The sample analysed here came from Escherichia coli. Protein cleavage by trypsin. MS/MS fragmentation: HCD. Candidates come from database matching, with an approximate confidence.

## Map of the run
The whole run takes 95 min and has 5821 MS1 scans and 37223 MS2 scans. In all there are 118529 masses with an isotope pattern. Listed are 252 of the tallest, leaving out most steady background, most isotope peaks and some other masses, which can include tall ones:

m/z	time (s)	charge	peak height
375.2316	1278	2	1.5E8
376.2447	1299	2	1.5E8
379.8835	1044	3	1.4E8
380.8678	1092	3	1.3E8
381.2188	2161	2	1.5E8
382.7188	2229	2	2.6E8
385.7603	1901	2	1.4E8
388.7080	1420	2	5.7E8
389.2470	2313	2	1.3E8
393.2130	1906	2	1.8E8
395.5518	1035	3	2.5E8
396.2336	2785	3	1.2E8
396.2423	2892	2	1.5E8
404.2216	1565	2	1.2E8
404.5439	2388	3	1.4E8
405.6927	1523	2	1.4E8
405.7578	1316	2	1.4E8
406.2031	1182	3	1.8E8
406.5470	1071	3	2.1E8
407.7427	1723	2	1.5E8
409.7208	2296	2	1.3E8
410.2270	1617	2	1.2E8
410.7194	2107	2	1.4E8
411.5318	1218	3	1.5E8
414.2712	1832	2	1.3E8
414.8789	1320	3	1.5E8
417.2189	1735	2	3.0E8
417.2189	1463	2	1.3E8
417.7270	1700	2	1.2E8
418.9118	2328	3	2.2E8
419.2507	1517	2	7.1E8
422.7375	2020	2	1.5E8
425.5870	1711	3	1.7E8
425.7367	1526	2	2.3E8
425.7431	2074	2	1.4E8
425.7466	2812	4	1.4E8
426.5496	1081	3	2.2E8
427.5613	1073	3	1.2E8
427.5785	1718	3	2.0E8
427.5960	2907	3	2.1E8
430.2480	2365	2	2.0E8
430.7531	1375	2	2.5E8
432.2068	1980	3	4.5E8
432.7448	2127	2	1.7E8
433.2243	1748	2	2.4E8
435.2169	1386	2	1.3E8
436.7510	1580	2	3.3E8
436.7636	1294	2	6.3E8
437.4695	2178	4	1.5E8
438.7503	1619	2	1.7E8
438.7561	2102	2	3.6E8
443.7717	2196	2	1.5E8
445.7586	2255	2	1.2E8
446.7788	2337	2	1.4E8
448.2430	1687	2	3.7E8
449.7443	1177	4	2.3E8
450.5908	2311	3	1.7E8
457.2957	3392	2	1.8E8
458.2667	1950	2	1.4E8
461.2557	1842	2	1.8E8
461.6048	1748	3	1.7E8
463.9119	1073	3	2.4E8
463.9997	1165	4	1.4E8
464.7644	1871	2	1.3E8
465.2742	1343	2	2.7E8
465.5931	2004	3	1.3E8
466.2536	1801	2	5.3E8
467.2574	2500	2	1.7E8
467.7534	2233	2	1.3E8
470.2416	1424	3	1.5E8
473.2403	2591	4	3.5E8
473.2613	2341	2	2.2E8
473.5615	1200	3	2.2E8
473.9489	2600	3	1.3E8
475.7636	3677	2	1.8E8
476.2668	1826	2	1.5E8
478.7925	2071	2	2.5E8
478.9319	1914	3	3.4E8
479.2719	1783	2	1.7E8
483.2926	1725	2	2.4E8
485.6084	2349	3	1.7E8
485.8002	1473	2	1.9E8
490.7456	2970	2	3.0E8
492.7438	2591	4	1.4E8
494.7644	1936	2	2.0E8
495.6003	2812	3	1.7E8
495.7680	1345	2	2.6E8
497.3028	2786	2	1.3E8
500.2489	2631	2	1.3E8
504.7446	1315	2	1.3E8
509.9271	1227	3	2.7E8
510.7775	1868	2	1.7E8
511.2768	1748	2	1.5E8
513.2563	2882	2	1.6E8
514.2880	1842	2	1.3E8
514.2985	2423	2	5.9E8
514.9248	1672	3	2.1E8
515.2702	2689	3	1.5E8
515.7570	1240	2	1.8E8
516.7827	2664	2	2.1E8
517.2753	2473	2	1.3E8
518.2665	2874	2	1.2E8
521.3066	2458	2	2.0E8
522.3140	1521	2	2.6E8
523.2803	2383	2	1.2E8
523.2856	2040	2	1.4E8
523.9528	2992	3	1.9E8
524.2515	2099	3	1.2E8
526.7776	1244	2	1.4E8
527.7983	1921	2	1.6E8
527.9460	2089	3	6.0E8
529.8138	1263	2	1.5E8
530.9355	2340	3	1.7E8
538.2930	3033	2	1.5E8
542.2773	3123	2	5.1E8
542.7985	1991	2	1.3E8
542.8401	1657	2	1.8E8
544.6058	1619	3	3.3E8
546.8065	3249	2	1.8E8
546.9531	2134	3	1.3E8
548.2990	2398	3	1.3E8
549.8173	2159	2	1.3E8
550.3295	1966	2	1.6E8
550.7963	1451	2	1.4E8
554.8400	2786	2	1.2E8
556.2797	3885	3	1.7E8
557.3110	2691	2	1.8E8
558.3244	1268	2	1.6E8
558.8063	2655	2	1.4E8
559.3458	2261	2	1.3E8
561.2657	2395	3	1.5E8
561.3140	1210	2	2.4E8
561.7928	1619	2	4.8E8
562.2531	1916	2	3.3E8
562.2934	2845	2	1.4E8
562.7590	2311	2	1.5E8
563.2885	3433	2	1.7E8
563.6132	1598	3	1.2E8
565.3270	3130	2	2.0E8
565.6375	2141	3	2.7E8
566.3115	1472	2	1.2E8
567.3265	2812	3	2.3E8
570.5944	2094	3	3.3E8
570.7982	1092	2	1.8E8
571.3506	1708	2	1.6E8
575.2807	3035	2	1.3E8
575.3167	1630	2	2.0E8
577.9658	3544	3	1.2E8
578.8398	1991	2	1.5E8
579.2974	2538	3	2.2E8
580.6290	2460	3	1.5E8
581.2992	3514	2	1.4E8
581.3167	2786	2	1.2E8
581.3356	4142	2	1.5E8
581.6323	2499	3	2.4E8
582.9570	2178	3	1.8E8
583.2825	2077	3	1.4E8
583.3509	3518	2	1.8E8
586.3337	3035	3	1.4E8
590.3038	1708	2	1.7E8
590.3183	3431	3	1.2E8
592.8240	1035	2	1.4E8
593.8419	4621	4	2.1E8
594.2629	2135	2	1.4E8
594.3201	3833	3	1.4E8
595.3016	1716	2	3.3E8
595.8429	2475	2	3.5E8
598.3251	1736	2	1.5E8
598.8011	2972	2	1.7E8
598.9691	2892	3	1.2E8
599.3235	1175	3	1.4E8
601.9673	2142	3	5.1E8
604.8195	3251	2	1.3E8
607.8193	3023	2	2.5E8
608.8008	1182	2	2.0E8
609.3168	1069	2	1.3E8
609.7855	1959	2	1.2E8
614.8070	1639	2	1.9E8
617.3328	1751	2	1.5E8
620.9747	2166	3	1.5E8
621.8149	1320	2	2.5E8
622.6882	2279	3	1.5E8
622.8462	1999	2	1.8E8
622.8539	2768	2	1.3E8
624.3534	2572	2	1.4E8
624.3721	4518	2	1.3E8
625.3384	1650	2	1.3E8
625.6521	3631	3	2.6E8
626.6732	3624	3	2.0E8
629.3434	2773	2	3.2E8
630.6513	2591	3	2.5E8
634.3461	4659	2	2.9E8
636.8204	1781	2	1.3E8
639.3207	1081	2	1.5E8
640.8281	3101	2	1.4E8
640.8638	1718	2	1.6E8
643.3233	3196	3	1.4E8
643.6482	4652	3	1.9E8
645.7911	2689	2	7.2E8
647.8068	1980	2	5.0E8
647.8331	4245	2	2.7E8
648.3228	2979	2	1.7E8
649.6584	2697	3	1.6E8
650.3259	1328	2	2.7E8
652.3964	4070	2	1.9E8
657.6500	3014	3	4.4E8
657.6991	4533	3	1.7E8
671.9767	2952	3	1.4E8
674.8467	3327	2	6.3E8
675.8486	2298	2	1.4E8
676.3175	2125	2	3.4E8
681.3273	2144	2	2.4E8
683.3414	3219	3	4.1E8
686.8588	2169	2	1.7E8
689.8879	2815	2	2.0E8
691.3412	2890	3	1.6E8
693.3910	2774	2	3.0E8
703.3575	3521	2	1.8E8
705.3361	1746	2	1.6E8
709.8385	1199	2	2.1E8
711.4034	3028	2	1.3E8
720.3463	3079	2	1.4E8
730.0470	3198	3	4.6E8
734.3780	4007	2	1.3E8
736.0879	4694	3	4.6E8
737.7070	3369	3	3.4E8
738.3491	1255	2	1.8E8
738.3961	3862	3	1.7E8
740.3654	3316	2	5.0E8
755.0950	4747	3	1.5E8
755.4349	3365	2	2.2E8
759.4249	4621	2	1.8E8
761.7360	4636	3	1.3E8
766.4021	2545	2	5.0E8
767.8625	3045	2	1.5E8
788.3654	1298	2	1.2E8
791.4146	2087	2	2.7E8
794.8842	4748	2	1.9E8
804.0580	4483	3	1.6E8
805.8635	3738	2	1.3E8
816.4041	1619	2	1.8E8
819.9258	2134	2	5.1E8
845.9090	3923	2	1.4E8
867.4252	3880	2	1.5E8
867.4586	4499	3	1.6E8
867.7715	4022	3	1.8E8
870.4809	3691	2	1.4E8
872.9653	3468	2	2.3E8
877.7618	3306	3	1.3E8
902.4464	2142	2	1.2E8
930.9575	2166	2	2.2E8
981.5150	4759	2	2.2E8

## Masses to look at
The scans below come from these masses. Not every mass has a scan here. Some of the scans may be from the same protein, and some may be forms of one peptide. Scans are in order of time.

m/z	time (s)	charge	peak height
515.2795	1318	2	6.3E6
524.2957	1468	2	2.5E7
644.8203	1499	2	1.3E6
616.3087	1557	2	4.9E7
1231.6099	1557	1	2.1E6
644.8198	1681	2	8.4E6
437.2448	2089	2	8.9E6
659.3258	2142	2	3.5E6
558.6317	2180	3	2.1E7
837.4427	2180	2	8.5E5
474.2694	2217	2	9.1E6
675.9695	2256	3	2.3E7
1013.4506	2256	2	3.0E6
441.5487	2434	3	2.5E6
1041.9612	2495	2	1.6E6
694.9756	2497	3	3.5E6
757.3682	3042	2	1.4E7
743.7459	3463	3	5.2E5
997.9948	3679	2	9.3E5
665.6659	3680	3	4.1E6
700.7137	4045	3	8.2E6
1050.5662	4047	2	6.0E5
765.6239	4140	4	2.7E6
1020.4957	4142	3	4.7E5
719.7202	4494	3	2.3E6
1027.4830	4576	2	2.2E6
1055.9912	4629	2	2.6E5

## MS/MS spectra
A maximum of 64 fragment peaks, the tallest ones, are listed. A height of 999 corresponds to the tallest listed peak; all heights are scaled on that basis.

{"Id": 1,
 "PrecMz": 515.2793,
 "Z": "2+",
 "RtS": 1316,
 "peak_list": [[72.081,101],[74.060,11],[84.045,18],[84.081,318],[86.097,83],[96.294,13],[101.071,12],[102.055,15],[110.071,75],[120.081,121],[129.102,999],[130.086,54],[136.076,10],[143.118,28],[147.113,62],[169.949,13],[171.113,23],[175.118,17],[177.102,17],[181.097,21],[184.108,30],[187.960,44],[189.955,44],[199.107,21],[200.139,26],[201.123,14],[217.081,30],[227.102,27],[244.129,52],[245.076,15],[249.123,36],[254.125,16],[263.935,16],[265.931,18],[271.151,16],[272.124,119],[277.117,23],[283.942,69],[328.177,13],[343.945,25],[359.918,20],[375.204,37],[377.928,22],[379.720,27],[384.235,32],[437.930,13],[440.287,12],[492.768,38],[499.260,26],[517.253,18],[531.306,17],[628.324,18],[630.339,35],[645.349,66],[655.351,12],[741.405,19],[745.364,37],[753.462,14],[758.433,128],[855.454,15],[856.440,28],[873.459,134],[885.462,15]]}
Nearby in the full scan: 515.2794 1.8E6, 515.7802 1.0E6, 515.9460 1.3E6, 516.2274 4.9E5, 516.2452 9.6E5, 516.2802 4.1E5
Assignments:
V immonium: 72.081
K-NH3 immonium: 84.081
L/I immonium: 86.097
a1: 129.102
y1-NH3: 130.086
y1: 147.113
a2: 244.129
internal-NR: 271.151
b2: 272.124
b5^2+: 328.177
y3: 375.204
y6^2+: 379.720
internal-LNR: 384.235
internal-DLNR: 499.260
y4: 531.306
y5-NH3: 628.324
y5: 645.349
b5: 655.351
y6-NH3: 741.405
y6: 758.433
y7-H2O: 855.454
y7-NH3: 856.440
y7: 873.459
Matches:
* [+57.0215]-VDLNRPMK	good, 85%

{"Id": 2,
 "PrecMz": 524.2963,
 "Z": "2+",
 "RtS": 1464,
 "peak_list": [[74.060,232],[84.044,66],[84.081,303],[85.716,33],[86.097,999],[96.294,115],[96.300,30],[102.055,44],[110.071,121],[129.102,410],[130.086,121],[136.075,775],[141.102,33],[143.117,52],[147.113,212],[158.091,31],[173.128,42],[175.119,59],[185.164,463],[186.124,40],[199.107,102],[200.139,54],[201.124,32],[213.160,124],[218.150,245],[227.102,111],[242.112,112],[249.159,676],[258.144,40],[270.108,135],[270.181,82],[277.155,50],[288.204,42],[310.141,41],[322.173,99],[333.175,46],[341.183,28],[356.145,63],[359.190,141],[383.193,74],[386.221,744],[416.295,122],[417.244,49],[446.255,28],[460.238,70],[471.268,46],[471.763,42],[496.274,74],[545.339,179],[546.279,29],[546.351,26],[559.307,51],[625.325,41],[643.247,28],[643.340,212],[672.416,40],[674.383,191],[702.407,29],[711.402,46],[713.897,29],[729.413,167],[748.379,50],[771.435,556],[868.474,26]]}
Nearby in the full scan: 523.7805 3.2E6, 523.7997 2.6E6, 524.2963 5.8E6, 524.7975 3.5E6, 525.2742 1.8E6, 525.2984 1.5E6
Assignments:
E-H2O immonium: 84.044
K-NH3 immonium: 84.081
L/I immonium: 86.097
E immonium: 102.055
y1-H2O: 129.102
y1-NH3: 130.086
Y immonium: 136.075
y1: 147.113
internal-PE-CO: 199.107
internal-PE: 227.102
a2: 249.159
b2: 277.155
internal-PEE: 356.145
y6^2+: 386.221
y3: 416.295
y4: 545.339
internal-PEELR: 625.325
y5: 674.383
y6: 771.435
Matches:
* YIPEELRK	firm, 98%

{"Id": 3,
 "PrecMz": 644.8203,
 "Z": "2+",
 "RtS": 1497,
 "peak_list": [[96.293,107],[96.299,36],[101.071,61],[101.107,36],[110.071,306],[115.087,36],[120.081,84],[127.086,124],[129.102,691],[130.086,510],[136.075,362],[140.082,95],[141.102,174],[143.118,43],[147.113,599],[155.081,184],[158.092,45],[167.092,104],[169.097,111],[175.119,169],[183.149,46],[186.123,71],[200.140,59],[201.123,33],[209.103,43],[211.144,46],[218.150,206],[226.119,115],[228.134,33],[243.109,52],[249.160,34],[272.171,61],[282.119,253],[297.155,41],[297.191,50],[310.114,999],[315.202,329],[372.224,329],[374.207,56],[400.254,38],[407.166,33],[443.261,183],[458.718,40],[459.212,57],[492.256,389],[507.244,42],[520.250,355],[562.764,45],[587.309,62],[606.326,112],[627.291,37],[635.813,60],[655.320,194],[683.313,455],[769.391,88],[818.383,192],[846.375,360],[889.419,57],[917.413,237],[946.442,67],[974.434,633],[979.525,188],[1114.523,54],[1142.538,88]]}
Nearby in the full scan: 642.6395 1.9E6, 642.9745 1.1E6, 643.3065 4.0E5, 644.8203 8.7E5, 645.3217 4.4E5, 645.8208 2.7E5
Assignments:
K immonium: 101.107
H immonium: 110.071
internal-GP-CO: 127.086
y1-H2O: 129.102
y1-NH3: 130.086
Y immonium: 136.075
internal-PA-CO: 141.102
y1: 147.113
internal-GP: 155.081
internal-PA: 169.097
internal-PI-CO: 183.149
y2-H2O: 200.140
y2-NH3: 201.123
internal-PI: 211.144
y2: 218.150
internal-AGP: 226.119
a2: 282.119
internal-AGPA: 297.155
y3-H2O: 297.191
b2: 310.114
y3: 315.202
y4: 372.224
internal-PIY: 374.207
b3: 407.166
y5: 443.261
b7^2+: 459.212
a4: 492.256
b4: 520.250
b10-H2O^2+: 562.764
y10^2+: 587.309
y6: 606.326
precursor-H2O^2+: 635.813
a5: 655.320
b5: 683.313
y7: 769.391
a6: 818.383
b6: 846.375
a7: 889.419
b7: 917.413
a8: 946.442
b8: 974.434
y9: 979.525
Matches:
* DH[+57.0215]PIYYAGPAK	tentative, 50%
* [+57.0215]-DHPIYYAGPAK	speculative, 20%

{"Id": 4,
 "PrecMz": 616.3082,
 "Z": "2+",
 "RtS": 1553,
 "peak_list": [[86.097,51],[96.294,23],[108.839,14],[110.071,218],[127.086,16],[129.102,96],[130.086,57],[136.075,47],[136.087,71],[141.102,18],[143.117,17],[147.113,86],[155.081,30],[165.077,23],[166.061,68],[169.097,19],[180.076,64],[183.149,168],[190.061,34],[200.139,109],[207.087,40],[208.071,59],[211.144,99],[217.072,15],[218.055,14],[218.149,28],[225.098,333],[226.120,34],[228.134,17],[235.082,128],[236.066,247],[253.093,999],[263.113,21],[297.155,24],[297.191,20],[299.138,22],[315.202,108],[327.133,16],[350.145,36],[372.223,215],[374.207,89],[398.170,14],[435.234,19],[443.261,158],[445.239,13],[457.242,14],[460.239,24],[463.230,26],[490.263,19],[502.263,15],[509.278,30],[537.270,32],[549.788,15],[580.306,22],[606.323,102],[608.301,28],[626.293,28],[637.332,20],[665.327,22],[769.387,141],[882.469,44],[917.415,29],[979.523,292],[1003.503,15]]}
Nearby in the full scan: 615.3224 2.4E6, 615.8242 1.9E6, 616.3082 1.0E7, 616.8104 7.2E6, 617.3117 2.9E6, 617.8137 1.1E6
Assignments:
L/I immonium: 86.097
H immonium: 110.071
internal-GP-CO: 127.086
y1-H2O: 129.102
y1-NH3: 130.086
Y immonium: 136.075
internal-PA-CO: 141.102
y1: 147.113
internal-GP: 155.081
internal-PA: 169.097
internal-PI-CO: 183.149
y2-H2O: 200.139
internal-PI: 211.144
y2: 218.149
a2: 225.098
internal-AGP: 226.120
b2-H2O: 235.082
b2: 253.093
internal-AGPA: 297.155
y3-H2O: 297.191
internal-YY-CO: 299.138
y3: 315.202
internal-YY: 327.133
b3: 350.145
y4: 372.223
internal-PIY: 374.207
internal-YYA: 398.170
a4: 435.234
y5: 443.261
b4: 463.230
y9^2+: 490.263
internal-PIYY: 537.270
y6: 606.323
b5: 626.293
internal-PIYYAG: 665.327
y7: 769.387
y8: 882.469
b8: 917.415
y9: 979.523
Matches:
* DHPIYYAGPAK	firm, 99%

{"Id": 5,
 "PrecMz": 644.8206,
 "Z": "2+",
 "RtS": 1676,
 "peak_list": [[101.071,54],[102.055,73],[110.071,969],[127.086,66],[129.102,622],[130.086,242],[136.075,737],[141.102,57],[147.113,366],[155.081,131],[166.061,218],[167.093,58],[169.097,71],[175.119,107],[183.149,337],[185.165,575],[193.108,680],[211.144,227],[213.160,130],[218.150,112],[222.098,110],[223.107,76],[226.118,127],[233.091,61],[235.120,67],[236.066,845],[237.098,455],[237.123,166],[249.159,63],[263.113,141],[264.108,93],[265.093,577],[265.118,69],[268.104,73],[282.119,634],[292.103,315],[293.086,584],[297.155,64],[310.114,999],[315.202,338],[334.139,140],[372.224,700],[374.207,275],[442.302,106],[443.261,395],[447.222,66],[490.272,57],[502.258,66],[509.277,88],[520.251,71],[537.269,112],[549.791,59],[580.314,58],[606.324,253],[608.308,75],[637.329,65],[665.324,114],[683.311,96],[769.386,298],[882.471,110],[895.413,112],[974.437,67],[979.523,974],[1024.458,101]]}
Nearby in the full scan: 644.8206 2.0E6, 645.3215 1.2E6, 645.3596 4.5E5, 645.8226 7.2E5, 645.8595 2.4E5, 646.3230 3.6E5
Assignments:
H immonium: 110.071
internal-GP-CO: 127.086
y1-H2O: 129.102
y1-NH3: 130.086
Y immonium: 136.075
internal-PA-CO: 141.102
y1: 147.113
internal-GP: 155.081
internal-PA: 169.097
internal-PI-CO: 183.149
internal-PI: 211.144
y2: 218.150
internal-AGP: 226.118
a2: 282.119
b2-H2O: 292.103
internal-AGPA: 297.155
b2: 310.114
y3: 315.202
y4: 372.224
internal-PIY: 374.207
y5: 443.261
b4: 520.251
internal-PIYY: 537.269
y6: 606.324
internal-PIYYA: 608.308
internal-PIYYAG: 665.324
b5: 683.311
y7: 769.386
y8: 882.471
b8: 974.437
y9: 979.523
Matches:
* DH[+57.0215]PIYYAGPAK	tentative, 40%
* [+57.0215]-DHPIYYAGPAK	speculative, 25%

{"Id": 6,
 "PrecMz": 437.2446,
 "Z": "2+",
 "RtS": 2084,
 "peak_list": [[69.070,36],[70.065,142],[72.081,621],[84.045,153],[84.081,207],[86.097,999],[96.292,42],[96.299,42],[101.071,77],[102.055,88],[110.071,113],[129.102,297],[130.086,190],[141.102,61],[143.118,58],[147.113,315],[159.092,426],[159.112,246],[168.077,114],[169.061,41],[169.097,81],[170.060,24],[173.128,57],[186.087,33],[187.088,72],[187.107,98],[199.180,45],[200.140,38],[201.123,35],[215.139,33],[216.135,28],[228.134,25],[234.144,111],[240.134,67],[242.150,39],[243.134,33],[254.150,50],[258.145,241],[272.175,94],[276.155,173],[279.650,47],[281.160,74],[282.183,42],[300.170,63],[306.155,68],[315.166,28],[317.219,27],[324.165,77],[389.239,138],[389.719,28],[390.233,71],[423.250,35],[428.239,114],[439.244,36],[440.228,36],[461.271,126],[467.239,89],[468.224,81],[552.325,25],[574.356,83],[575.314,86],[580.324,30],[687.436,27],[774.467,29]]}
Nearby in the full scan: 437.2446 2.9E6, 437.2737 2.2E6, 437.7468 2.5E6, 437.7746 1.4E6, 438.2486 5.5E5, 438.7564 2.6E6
Assignments:
E-H2O immonium: 84.045
K-NH3 immonium: 84.081
L/I immonium: 86.097
a1: 101.071
E immonium: 102.055
y1-H2O: 129.102
y1-NH3: 130.086
y1: 147.113
W immonium: 159.092
b2-H2O: 168.077
b2-NH3: 169.061
b2: 186.087
internal-IE-CO: 215.139
internal-IE: 243.134
y2-H2O: 258.145
internal-IW-CO: 272.175
y2: 276.155
y4-NH3^2+: 279.650
b3-H2O: 281.160
internal-IW: 300.170
y3: 389.239
precursor-H2O^2+: 428.239
b4-H2O: 467.239
b4-NH3: 468.224
y4: 575.314
b5-H2O: 580.324
Matches:
* QGIWIEK	firm, 99%

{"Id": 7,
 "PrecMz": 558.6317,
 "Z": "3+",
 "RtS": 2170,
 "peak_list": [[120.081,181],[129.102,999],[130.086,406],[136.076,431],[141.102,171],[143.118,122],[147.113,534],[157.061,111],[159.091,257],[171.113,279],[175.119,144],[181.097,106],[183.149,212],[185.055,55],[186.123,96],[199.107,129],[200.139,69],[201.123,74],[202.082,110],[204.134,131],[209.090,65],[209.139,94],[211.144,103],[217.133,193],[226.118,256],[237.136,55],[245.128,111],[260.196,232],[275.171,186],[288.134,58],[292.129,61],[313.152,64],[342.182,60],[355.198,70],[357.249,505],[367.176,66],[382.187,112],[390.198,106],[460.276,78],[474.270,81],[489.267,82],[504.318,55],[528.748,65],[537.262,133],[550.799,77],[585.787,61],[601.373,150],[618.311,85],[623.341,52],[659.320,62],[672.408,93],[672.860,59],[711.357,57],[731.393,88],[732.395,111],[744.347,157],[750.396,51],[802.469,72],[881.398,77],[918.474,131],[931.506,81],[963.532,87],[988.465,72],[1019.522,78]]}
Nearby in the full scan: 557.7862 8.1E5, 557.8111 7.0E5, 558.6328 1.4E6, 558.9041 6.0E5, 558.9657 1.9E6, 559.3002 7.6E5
Assignments:
F immonium: 120.081
y1-H2O: 129.102
y1-NH3: 130.086
Y immonium: 136.076
y1: 147.113
b2-NH3: 185.055
b2: 202.082
y2: 260.196
b3-NH3: 313.152
internal-PFP: 342.182
y3: 357.249
internal-PFH: 382.187
y4: 504.318
b9-NH3^2+: 528.748
b9^2+: 537.262
y9^2+: 550.799
b10^2+: 585.787
y5: 601.373
b11^2+: 659.320
y6: 672.408
y11^2+: 672.860
b6: 711.357
internal-PFHYQA: 744.347
y8: 963.532
Matches:
* SNKPFHYQAPFPLK	firm, 99%

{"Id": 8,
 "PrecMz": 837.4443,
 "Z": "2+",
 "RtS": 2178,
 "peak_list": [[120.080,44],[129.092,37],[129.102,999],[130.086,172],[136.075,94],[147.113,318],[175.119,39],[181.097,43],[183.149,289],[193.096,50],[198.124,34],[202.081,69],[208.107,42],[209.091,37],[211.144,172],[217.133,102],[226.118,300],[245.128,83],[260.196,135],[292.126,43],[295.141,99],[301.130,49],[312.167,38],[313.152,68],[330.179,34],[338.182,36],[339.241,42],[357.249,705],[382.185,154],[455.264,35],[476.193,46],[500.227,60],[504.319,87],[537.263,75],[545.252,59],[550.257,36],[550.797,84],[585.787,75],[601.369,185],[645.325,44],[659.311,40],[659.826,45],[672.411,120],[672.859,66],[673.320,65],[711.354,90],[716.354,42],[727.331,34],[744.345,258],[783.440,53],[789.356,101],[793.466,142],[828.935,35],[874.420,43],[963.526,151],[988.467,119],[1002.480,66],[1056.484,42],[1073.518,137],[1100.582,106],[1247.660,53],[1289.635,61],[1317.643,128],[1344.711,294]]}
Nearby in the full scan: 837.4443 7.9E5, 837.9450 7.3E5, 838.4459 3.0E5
The same neutral mass as scan 7, in a different charge state and at about the same time. The peaks in common include that scan's y2, y3, y4, y5, y6, y8, y9^2+ and y11^2+.
Assignments:
F immonium: 120.080
y1-H2O: 129.102
y1-NH3: 130.086
Y immonium: 136.075
y1: 147.113
internal-PL-CO: 183.149
b2: 202.081
internal-PL: 211.144
internal-PF-CO: 217.133
internal-PF: 245.128
y2: 260.196
internal-YQ: 292.126
internal-HY: 301.130
b3-H2O: 312.167
b3-NH3: 313.152
b3: 330.179
y3-H2O: 339.241
y3: 357.249
internal-PFH: 382.185
internal-PFPL: 455.264
internal-HYQA: 500.227
y4: 504.319
b9^2+: 537.263
internal-PFHY: 545.252
y9^2+: 550.797
b10^2+: 585.787
y5: 601.369
b11^2+: 659.311
y6: 672.411
y11^2+: 672.859
b6: 711.354
internal-PFHYQA: 744.345
y7-NH3: 783.440
precursor-NH3^2+: 828.935
b7: 874.420
y8: 963.526
b8: 1002.480
b9-NH3: 1056.484
b9: 1073.518
y9: 1100.582
y10: 1247.660
a11: 1289.635
b11: 1317.643
y11: 1344.711
Matches:
* SNKPFHYQAPFPLK	firm, 99%

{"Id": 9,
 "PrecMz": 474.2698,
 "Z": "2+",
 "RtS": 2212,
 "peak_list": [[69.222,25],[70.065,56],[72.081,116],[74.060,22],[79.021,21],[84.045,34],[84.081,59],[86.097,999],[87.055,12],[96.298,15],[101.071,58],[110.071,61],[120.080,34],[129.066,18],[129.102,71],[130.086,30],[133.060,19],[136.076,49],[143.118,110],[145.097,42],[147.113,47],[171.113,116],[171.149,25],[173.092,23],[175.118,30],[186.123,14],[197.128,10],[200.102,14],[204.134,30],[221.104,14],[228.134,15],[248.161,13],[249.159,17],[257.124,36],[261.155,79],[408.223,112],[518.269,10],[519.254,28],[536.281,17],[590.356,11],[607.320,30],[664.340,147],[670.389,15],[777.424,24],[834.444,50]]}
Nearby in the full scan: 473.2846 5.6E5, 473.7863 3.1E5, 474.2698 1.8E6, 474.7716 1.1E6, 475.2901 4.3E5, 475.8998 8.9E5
Assignments:
Q-NH3 immonium: 84.045
K-NH3 immonium: 84.081
L/I immonium: 86.097
Q immonium: 101.071
F immonium: 120.080
internal-GA: 129.066
y1-H2O: 129.102
y1-NH3: 130.086
a2: 143.118
y1: 147.113
b2: 171.113
y2-H2O: 186.123
internal-AQ: 200.102
y2: 204.134
internal-GLG: 228.134
internal-GAQ: 257.124
y3: 261.155
y4: 408.223
y5-NH3: 519.254
y5: 536.281
y6: 607.320
y7: 664.340
y8: 777.424
y9: 834.444
Matches:
* LGLGAQFGGK	firm, 99%

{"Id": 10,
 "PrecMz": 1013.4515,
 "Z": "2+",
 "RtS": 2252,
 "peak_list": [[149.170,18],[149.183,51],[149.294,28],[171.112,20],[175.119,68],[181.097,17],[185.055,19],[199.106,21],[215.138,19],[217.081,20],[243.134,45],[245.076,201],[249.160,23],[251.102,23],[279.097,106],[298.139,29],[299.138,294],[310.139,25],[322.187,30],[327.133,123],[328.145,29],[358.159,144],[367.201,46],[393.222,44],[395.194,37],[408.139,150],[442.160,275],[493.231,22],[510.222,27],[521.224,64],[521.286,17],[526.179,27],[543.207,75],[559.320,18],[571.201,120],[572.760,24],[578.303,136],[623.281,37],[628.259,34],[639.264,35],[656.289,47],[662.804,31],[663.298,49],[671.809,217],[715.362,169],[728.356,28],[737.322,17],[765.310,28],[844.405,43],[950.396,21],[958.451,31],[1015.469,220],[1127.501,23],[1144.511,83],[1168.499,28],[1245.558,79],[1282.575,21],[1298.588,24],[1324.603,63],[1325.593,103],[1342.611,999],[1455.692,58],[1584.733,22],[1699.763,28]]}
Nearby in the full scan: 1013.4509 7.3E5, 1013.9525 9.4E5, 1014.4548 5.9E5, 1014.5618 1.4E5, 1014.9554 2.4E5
Assignments:
internal-PT-CO: 171.112
y1: 175.119
internal-PT-H2O: 181.097
internal-PT: 199.106
internal-EL-CO: 215.138
internal-DE-CO: 217.081
internal-EL: 243.134
internal-DE: 245.076
internal-YD-CO: 251.102
internal-YD: 279.097
a2: 299.138
y2: 322.187
b2: 327.133
internal-DEL: 358.159
y3: 393.222
internal-YDE: 408.139
b3: 442.160
internal-YDEL: 521.224
y4: 521.286
a4: 543.207
b4: 571.201
y10^2+: 572.760
y5: 578.303
y11^2+: 623.281
internal-PTEGNE: 628.259
y12-H2O^2+: 662.804
y12-NH3^2+: 663.298
y12^2+: 671.809
y6: 715.362
y13^2+: 728.356
y7: 844.405
y8: 958.451
y9: 1015.469
y10: 1144.511
y11: 1245.558
y12-H2O: 1324.603
y12-NH3: 1325.593
y12: 1342.611
y13: 1455.692
y14: 1584.733
y15: 1699.763
Matches:
* YYDELPTEGNEHGQAFR	firm, 99%

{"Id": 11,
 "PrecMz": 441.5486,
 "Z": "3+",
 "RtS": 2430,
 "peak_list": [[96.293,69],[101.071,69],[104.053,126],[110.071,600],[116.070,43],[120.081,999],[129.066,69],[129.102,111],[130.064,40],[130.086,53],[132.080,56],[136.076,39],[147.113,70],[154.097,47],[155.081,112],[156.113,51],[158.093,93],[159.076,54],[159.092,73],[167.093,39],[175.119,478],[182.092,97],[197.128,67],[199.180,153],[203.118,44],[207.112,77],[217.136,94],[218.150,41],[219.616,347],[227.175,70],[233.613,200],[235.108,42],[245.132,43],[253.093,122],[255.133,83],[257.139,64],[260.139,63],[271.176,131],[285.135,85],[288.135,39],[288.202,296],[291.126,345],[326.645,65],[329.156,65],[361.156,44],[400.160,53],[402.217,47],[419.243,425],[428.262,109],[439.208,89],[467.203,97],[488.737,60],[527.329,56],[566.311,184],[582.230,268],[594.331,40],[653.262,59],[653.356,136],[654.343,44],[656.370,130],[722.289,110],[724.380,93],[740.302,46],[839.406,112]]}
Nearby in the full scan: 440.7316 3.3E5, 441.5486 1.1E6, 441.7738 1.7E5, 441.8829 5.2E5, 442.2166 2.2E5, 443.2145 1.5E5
Assignments:
a1: 101.071
M immonium: 104.053
H immonium: 110.071
F immonium: 120.081
y1-NH3: 158.093
internal-AS: 159.076
y1: 175.119
b2-H2O: 182.092
internal-SF-CO: 207.112
internal-ML-CO: 217.136
b4-H2O^2+: 233.613
internal-SF: 235.108
internal-ML: 245.132
internal-HD: 253.093
internal-FH-CO: 257.139
y2-NH3: 271.176
internal-FH: 285.135
y2: 288.202
b5-H2O^2+: 291.126
b6-H2O^2+: 326.645
b3-H2O: 329.156
internal-FHD: 400.160
y3-NH3: 402.217
y3: 419.243
b4-NH3: 467.203
y8^2+: 488.737
y4: 566.311
b5-NH3: 582.230
b6-NH3: 653.262
y6: 724.380
b7-NH3: 740.302
y7: 839.406
Matches:
* QAFHDASFMLR	firm, 99%

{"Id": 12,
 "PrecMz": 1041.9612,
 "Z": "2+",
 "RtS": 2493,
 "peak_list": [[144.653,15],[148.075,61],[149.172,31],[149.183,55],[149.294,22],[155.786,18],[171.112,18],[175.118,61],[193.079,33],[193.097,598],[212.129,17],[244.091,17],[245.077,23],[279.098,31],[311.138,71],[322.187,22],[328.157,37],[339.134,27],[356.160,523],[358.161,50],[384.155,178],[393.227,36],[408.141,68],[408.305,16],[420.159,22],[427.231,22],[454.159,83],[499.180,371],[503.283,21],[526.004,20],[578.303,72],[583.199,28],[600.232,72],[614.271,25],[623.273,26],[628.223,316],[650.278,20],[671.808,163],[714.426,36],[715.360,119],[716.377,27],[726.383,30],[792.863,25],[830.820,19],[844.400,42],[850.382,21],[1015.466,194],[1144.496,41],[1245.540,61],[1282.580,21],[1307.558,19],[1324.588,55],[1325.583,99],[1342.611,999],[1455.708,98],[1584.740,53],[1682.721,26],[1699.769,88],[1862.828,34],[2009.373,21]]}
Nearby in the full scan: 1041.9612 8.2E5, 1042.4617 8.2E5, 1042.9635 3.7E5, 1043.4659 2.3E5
Relative to scan 10, this peptide measures about 57.02 Da heavier. Recurring here: that scan's y10, y11, y11^2+, y12, y12^2+, y13, y14 and y15. Shifted by that mass: that scan's b2 to 384.155, b3 to 499.180, b4 to 628.223.
Assignments:
y1: 175.118
a1: 193.097
internal-NE: 244.091
internal-DE: 245.077
internal-YD: 279.098
y2: 322.187
a2: 356.160
internal-DEL: 358.161
b2: 384.155
y3: 393.227
internal-YDE: 408.141
b3: 499.180
y5: 578.303
a4: 600.232
y11-H2O^2+: 614.271
y11^2+: 623.273
b4: 628.223
y12^2+: 671.808
y6: 715.360
y14^2+: 792.863
y7: 844.400
y15^2+: 850.382
y9: 1015.466
y10: 1144.496
y11: 1245.540
y12-H2O: 1324.588
y12-NH3: 1325.583
y12: 1342.611
y13: 1455.708
y14: 1584.740
y15-NH3: 1682.721
y15: 1699.769
y16: 1862.828
Matches:
* [+57.0215]-YYDELPTEGNEHGQAFR	good, 85%

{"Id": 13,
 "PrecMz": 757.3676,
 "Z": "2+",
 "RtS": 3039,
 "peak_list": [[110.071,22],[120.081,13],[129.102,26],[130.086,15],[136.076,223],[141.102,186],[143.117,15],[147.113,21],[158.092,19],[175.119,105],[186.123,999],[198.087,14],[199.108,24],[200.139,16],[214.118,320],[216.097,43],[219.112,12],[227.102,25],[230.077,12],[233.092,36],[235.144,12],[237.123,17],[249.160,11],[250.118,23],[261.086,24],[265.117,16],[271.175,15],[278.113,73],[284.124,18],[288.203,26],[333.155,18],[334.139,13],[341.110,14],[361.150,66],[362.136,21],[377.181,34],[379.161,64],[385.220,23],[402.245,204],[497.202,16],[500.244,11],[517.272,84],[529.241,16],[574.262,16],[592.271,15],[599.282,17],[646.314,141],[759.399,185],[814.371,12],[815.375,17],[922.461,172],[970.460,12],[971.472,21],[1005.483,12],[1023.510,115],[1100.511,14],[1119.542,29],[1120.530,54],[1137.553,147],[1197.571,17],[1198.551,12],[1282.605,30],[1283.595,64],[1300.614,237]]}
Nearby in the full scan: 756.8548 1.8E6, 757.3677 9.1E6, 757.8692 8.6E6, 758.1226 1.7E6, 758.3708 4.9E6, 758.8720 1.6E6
Assignments:
Y immonium: 136.076
y1-NH3: 158.092
y1: 175.119
a2: 186.123
internal-NT-H2O: 198.087
b2: 214.118
internal-NT: 216.097
internal-DN: 230.077
internal-TY-CO: 237.123
internal-YN-CO: 250.118
internal-TY: 265.117
y2-NH3: 271.175
internal-YN: 278.113
y2: 288.203
internal-YNT-H2O: 361.150
b3: 377.181
internal-YNT: 379.161
y3-NH3: 385.220
y3: 402.245
y4-NH3: 500.244
y4: 517.272
b5-H2O: 574.262
b5: 592.271
y5: 646.314
y6: 759.399
y7: 922.461
y8: 1023.510
y9-H2O: 1119.542
y9-NH3: 1120.530
y9: 1137.553
y10-H2O: 1282.605
y10-NH3: 1283.595
y10: 1300.614
Matches:
* [+57.0215]-GVYNTYIEDNLR	fair, 70%

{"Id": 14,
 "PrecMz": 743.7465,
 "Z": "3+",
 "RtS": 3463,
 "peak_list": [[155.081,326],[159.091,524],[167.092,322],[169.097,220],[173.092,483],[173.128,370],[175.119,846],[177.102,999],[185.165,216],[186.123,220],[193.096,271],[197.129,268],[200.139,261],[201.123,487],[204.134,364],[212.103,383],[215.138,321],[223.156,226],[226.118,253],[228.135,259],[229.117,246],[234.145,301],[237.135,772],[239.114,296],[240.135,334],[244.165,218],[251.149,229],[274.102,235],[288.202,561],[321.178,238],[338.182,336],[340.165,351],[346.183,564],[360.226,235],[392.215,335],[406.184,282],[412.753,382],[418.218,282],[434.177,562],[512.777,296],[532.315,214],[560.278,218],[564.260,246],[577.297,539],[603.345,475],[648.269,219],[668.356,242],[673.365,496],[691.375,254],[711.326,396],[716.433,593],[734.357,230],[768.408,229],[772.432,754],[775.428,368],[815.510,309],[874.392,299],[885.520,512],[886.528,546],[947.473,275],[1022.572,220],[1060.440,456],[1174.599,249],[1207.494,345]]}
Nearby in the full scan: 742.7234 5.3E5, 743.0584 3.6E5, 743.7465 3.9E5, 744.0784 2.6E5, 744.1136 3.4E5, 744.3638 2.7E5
Assignments:
y5: 532.315
y6: 603.345
y7: 716.433
y8: 815.510
y9: 886.528
b9: 947.473
b12: 1174.599
Matches:
* KHGGFYLGSIGGPAAVLAQGSIK selected as M+1	good, 90%

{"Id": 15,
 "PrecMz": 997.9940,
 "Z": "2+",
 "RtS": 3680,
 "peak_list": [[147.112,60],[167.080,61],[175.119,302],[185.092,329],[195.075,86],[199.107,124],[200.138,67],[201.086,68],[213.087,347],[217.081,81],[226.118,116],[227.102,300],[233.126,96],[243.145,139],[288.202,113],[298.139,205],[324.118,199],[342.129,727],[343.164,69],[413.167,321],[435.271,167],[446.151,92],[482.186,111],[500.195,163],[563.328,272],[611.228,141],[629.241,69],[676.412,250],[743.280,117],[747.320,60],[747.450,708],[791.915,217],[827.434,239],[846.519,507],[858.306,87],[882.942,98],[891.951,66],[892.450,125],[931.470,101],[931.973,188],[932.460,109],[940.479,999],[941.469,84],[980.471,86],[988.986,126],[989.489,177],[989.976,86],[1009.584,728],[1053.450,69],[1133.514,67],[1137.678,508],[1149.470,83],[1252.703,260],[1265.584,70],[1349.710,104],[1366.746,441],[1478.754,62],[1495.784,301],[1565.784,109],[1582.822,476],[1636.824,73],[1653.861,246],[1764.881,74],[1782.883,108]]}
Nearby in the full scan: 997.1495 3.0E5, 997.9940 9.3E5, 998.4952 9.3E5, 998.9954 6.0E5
Assignments:
y1: 175.119
a2: 185.092
b2-H2O: 195.075
internal-PE-CO: 199.107
internal-EA: 201.086
b2: 213.087
internal-SE: 217.081
internal-PE: 227.102
y2: 288.202
internal-PEA: 298.139
b3-H2O: 324.118
b3: 342.129
b4: 413.167
y3: 435.271
internal-SEND: 446.151
b5-H2O: 482.186
b5: 500.195
y4: 563.328
b6-H2O: 611.228
b6: 629.241
y5: 676.412
b7: 743.280
y6: 747.450
y13^2+: 791.915
y14^2+: 827.434
y7: 846.519
b8: 858.306
y15-H2O^2+: 882.942
y15^2+: 891.951
y15^2+ iso1: 892.450
y16-H2O^2+: 931.470
y16-NH3^2+: 931.973
y16^2+: 940.479
precursor-H2O^2+: 988.986
precursor-NH3^2+: 989.489
y8: 1009.584
y9: 1137.678
b10: 1149.470
y10: 1252.703
y11-NH3: 1349.710
y11: 1366.746
y12-NH3: 1478.754
y12: 1495.784
y13-NH3: 1565.784
y13: 1582.822
y14-NH3: 1636.824
y14: 1653.861
y15-H2O: 1764.881
y15: 1782.883
Matches:
* DPEASENDKYVALQFLR	firm, 99%

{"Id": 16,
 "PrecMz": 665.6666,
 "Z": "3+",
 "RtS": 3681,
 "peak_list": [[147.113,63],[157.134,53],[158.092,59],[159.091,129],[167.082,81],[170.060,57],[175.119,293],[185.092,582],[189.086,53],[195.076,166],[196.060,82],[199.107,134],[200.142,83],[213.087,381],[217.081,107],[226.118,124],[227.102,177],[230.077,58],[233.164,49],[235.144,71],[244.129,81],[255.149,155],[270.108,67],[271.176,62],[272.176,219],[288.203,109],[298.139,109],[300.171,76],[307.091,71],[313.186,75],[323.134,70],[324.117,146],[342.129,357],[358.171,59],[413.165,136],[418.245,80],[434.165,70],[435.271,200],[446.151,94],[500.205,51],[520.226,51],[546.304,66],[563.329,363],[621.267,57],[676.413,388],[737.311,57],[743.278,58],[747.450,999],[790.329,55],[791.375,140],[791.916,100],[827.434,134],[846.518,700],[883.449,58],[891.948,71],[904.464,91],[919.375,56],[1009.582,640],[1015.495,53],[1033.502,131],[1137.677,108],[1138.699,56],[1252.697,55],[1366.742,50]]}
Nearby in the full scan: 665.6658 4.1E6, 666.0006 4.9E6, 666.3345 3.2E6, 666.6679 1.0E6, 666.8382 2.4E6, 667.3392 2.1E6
Same neutral mass as scan 15, at another charge and at about the same time. Recurring here: that scan's y7, y8, y9, y10, y11, y13^2+, y14^2+ and y15^2+.
Assignments:
y1-NH3: 158.092
y1: 175.119
a2: 185.092
internal-SE-CO: 189.086
b2-H2O: 195.076
internal-PE-CO: 199.107
b2: 213.087
internal-SE: 217.081
internal-PE: 227.102
internal-ND: 230.077
internal-DK: 244.129
y2-NH3: 271.176
y2: 288.203
internal-PEA: 298.139
internal-ALQ: 313.186
b3-H2O: 324.117
b3: 342.129
internal-NDK: 358.171
b4: 413.165
y3-NH3: 418.245
y3: 435.271
internal-SEND: 446.151
y4-NH3: 546.304
y4: 563.329
y5: 676.413
b7: 743.278
y6: 747.450
y13^2+: 791.916
y14^2+: 827.434
y7: 846.518
y15^2+: 891.948
y8: 1009.582
y9: 1137.677
y10: 1252.697
y11: 1366.742
Matches:
* DPEASENDKYVALQFLR	firm, 99%

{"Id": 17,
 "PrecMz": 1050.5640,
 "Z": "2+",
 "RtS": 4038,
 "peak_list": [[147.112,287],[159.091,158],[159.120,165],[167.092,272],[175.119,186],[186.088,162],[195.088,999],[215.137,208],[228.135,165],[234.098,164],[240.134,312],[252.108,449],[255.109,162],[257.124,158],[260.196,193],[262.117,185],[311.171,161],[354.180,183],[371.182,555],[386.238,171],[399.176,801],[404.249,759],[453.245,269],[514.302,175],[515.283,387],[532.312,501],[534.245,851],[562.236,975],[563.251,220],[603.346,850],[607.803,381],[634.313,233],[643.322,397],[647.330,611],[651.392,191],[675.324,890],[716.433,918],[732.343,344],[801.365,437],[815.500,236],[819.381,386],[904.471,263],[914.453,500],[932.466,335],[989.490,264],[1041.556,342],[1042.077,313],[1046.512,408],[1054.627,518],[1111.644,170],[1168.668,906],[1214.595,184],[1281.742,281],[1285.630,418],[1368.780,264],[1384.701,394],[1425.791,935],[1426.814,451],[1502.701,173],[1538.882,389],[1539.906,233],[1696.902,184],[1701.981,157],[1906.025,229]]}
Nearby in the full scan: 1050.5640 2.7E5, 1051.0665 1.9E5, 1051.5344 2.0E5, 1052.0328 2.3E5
Assignments:
y1: 147.112
a2: 167.092
internal-QG: 186.088
b2: 195.088
internal-IGG: 228.135
b3-H2O: 234.098
internal-PAA: 240.134
b3: 252.108
internal-AQG: 257.124
y2: 260.196
internal-GGF: 262.117
a4: 371.182
y4-H2O: 386.238
b4: 399.176
y4: 404.249
y5-H2O: 514.302
y5-NH3: 515.283
y5: 532.312
a5: 534.245
b5: 562.236
y6: 603.346
b13^2+: 607.803
b14-H2O^2+: 634.313
b14^2+: 643.322
a6: 647.330
b6: 675.324
y7: 716.433
b7: 732.343
b8-H2O: 801.365
y8: 815.500
b8: 819.381
a9: 904.471
b9-H2O: 914.453
b9: 932.466
b10: 989.490
precursor-H2O^2+: 1041.556
b11: 1046.512
y11: 1054.627
y12: 1111.644
y13: 1168.668
b13: 1214.595
y14: 1281.742
b14: 1285.630
y15: 1368.780
b15: 1384.701
y16: 1425.791
y17: 1538.882
b18: 1696.902
y18: 1701.981
y20: 1906.025
Matches:
* HGGFYLGSIGGPAAVLAQGSIK	firm, 98%

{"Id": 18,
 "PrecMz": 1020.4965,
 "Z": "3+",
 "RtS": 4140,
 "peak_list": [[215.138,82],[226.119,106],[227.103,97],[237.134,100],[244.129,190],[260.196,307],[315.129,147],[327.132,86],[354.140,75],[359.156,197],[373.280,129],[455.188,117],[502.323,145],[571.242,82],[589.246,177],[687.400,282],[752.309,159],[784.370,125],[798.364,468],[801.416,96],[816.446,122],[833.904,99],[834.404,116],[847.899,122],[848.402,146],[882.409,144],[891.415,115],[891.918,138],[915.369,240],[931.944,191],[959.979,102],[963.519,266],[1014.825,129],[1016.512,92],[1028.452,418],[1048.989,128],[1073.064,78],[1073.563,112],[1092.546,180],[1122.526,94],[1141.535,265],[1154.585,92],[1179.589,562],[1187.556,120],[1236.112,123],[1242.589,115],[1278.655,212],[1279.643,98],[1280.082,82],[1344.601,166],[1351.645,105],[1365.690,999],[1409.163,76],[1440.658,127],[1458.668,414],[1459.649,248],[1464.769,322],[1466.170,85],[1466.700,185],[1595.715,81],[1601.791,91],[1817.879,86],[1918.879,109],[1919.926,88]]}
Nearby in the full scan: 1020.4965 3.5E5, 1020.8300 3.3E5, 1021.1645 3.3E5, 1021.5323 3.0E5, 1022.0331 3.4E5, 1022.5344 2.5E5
Assignments:
internal-LT: 215.138
b2-H2O: 226.119
b2-NH3: 227.103
internal-HV: 237.134
b2: 244.129
y2: 260.196
internal-EGQ: 315.129
internal-YY: 327.132
internal-SEH: 354.140
b3: 359.156
y3: 373.280
internal-TSEH: 455.188
y4: 502.323
b5-H2O: 571.242
b5: 589.246
y6: 687.400
b6: 752.309
b13^2+: 798.364
y14^2+: 801.416
y7: 816.446
b14^2+: 847.899
b14^2+ iso1: 848.402
b15-H2O^2+: 882.409
b15^2+: 891.415
b15^2+ iso1: 891.918
b7: 915.369
b16-H2O^2+: 931.944
y17^2+: 959.979
y8: 963.519
precursor-NH3^3+: 1014.825
y18^2+: 1016.512
b8: 1028.452
b18^2+: 1048.989
y19^2+: 1073.064
y19^2+ iso1: 1073.563
y9: 1092.546
b19^2+: 1122.526
b9: 1141.535
y20^2+: 1154.585
y10: 1179.589
y21^2+: 1236.112
b10: 1242.589
y11: 1278.655
y12: 1365.690
b12-H2O: 1440.658
b12: 1458.668
y13: 1464.769
y25^2+: 1466.170
b13: 1595.715
y14: 1601.791
y16: 1817.879
Matches:
* KDDTEYYLLTSEHVSVSEFEGQEILK	firm, 99%

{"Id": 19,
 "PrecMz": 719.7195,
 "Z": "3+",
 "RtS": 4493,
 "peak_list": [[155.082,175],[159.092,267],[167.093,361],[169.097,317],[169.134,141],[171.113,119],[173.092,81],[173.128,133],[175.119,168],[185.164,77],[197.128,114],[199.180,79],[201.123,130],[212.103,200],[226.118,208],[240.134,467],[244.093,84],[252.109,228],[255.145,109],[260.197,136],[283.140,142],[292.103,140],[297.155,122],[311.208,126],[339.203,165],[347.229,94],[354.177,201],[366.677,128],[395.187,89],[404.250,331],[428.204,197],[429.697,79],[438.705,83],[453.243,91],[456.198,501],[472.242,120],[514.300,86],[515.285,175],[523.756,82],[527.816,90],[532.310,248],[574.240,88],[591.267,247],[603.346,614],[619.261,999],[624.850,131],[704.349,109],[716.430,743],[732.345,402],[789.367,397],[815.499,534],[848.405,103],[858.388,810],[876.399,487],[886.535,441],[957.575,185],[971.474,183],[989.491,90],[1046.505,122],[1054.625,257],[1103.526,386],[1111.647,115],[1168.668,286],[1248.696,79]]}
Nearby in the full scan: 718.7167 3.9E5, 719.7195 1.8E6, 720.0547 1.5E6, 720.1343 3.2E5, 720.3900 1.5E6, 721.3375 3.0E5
Assignments:
internal-GP: 155.082
a1: 167.093
internal-PA: 169.097
internal-LG: 171.113
internal-SI-CO: 173.128
internal-SI: 201.123
internal-GGP: 212.103
internal-GPA: 226.118
internal-PAA: 240.134
b2: 252.109
y2: 260.197
internal-GGPA: 283.140
internal-GPAA: 297.155
internal-PAAV: 339.203
y3: 347.229
b6^2+: 366.677
b7^2+: 395.187
y4: 404.250
a4: 428.204
b8-H2O^2+: 429.697
b8^2+: 438.705
b4: 456.198
y5-H2O: 514.300
y5-NH3: 515.285
b10^2+: 523.756
y11^2+: 527.816
y5: 532.310
a5: 591.267
y6: 603.346
b5: 619.261
a6: 704.349
y7: 716.430
b6: 732.345
b7: 789.367
y8: 815.499
a8: 848.405
b8-H2O: 858.388
b8: 876.399
y9: 886.535
y10: 957.575
b9-H2O: 971.474
b9: 989.491
b10: 1046.505
y11: 1054.625
b11: 1103.526
y12: 1111.647
y13: 1168.668
Matches:
* [+57.0215]-HGGFYLGSIGGPAAVLAQGSIK	tentative, 40%
* H[+57.0215]GGFYLGSIGGPAAVLAQGSIK	speculative, 30%

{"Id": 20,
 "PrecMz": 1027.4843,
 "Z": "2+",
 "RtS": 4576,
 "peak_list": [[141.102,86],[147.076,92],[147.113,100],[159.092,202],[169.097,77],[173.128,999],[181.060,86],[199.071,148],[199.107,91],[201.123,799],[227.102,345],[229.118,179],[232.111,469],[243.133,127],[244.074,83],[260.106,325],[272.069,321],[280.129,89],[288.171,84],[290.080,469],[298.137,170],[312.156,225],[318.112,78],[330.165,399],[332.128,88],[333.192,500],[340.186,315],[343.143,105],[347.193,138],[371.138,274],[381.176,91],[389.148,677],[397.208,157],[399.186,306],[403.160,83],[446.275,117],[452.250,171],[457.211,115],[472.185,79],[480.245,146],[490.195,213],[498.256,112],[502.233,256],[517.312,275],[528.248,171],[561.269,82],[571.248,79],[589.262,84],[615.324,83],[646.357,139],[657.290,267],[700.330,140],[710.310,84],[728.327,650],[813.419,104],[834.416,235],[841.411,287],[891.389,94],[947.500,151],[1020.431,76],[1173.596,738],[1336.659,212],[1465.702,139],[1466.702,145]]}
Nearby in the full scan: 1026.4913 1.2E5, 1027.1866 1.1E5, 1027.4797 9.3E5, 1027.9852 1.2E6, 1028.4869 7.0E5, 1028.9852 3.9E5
Assignments:
y1: 147.113
W immonium: 159.092
a2: 173.128
b2: 201.123
b3-H2O: 312.156
internal-GME: 318.112
b3: 330.165
internal-MEA: 332.128
y2: 333.192
internal-PEL: 340.186
internal-EC[+57.0215]V-H2O: 371.138
internal-EC[+57.0215]V: 389.148
internal-PELG: 397.208
y3: 446.275
b4-H2O: 472.185
b4: 490.195
internal-LEC[+57.0215]V: 502.233
y4: 517.312
internal-PELGM: 528.248
a5: 561.269
b5-H2O: 571.248
b5: 589.262
y5: 646.357
internal-PELGME: 657.290
y7: 834.416
y8: 947.500
y10: 1173.596
y11: 1336.659
y12: 1465.702
y12 iso1: 1466.702
Matches:
* SLEC[+57.0215]VEYPELGMEAIWK	firm, 99%

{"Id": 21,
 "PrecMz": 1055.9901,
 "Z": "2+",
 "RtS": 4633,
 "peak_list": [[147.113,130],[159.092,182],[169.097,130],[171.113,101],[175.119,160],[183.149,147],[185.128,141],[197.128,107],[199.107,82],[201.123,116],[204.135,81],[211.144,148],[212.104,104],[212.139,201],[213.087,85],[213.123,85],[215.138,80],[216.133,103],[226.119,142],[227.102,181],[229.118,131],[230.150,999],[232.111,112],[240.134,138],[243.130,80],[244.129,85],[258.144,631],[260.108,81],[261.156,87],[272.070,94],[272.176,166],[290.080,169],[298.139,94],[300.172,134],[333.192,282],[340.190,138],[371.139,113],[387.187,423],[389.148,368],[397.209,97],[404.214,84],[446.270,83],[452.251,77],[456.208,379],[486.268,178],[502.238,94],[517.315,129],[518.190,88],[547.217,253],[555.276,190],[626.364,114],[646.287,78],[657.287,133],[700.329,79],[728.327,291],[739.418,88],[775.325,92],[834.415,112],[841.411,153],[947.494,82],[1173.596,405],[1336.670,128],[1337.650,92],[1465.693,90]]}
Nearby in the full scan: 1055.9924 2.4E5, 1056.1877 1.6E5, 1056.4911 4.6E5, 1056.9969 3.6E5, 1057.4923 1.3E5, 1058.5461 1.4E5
Relative to scan 20, the neutral mass is about 57.01 Da heavier. Recurring here: scan 20's y2, y3, y4, y7, y8, y10, y11 and y12. Moved by the same mass: that scan's b3 to 387.187, b4 to 547.217, b5 to 646.287.
Assignments:
y1: 147.113
W immonium: 159.092
internal-LG: 171.113
internal-AI: 185.128
internal-PE-CO: 199.107
internal-VE-CO: 201.123
internal-PE: 227.102
internal-VE: 229.118
a2: 230.150
internal-C[+57.0215]V-CO: 232.111
b2-H2O: 240.134
b2: 258.144
internal-C[+57.0215]V: 260.108
internal-EC[+57.0215]-H2O: 272.070
internal-IW-CO: 272.176
internal-EC[+57.0215]: 290.080
internal-IW: 300.172
y2: 333.192
internal-EC[+57.0215]V-H2O: 371.139
b3: 387.187
internal-EC[+57.0215]V: 389.148
internal-PELG: 397.209
y3: 446.270
y4: 517.315
internal-EC[+57.0215]VE: 518.190
b4: 547.217
b5: 646.287
internal-PELGME: 657.287
b6: 775.325
y7: 834.415
y8: 947.494
y10: 1173.596
y11: 1336.670
y12: 1465.693
Matches:
* [+57.0215]-SLEC[+57.0215]VEYPELGMEAIWK	fair, 75%

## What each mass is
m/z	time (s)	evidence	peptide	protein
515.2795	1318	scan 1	[+57.0215]-VDLNRPMK	fumA (or a close relative)
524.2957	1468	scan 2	YIPEELRK	fumA
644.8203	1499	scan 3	DH[+57.0215]PIYYAGPAK (uncertain)	fumA (or a close relative), if the peptide is right
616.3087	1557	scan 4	DHPIYYAGPAK	fumA (or a close relative)
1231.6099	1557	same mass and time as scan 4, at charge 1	DHPIYYAGPAK	fumA (or a close relative)
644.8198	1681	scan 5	DH[+57.0215]PIYYAGPAK (only a guess)	fumA (or a close relative), if the peptide is right
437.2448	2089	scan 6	QGIWIEK	fumA
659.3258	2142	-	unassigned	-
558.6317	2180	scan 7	SNKPFHYQAPFPLK	fumA
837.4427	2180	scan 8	SNKPFHYQAPFPLK	fumA
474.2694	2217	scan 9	LGLGAQFGGK	fumA (or a close relative)
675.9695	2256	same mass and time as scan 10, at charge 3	YYDELPTEGNEHGQAFR	fumA (or a close relative)
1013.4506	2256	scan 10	YYDELPTEGNEHGQAFR	fumA (or a close relative)
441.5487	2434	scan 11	QAFHDASFMLR	fumA (or a close relative)
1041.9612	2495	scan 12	[+57.0215]-YYDELPTEGNEHGQAFR	fumA (or a close relative)
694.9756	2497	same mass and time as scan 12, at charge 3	[+57.0215]-YYDELPTEGNEHGQAFR	fumA (or a close relative)
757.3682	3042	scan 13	[+57.0215]-GVYNTYIEDNLR (uncertain)	fumA (or a close relative), if the peptide is right
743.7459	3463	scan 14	KHGGFYLGSIGGPAAVLAQGSIK selected as M+1	fumA
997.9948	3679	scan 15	DPEASENDKYVALQFLR	fumA (or a close relative)
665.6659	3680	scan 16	DPEASENDKYVALQFLR	fumA (or a close relative)
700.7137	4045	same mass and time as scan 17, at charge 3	HGGFYLGSIGGPAAVLAQGSIK	fumA
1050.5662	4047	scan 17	HGGFYLGSIGGPAAVLAQGSIK	fumA
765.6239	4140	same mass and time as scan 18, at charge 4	KDDTEYYLLTSEHVSVSEFEGQEILK	fumA
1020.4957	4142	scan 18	KDDTEYYLLTSEHVSVSEFEGQEILK	fumA
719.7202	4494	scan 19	[+57.0215]-HGGFYLGSIGGPAAVLAQGSIK (only a guess)	fumA, if the peptide is right
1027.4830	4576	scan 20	SLEC[+57.0215]VEYPELGMEAIWK	fumA
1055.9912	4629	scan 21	[+57.0215]-SLEC[+57.0215]VEYPELGMEAIWK (uncertain)	fumA, if the peptide is right

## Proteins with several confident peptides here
- Scans 1, 2, 4, 6, 7, 8, 9, 10, 11, 12, 14, 15, 16, 17, 18 and 20: 13 peptides of Fumarate hydratase class I, aerobic (fumA, P0AC33). These scans cover residues 2-41, 53-63, 76-92, 252-268, 283-292, 331-337, 345-352, 361-368, 416-426 and 476-515 of its 548 residues. 6 of the peptides could also come from a close relative. Scans 3, 5, 13, 19 and 21 may belong here too.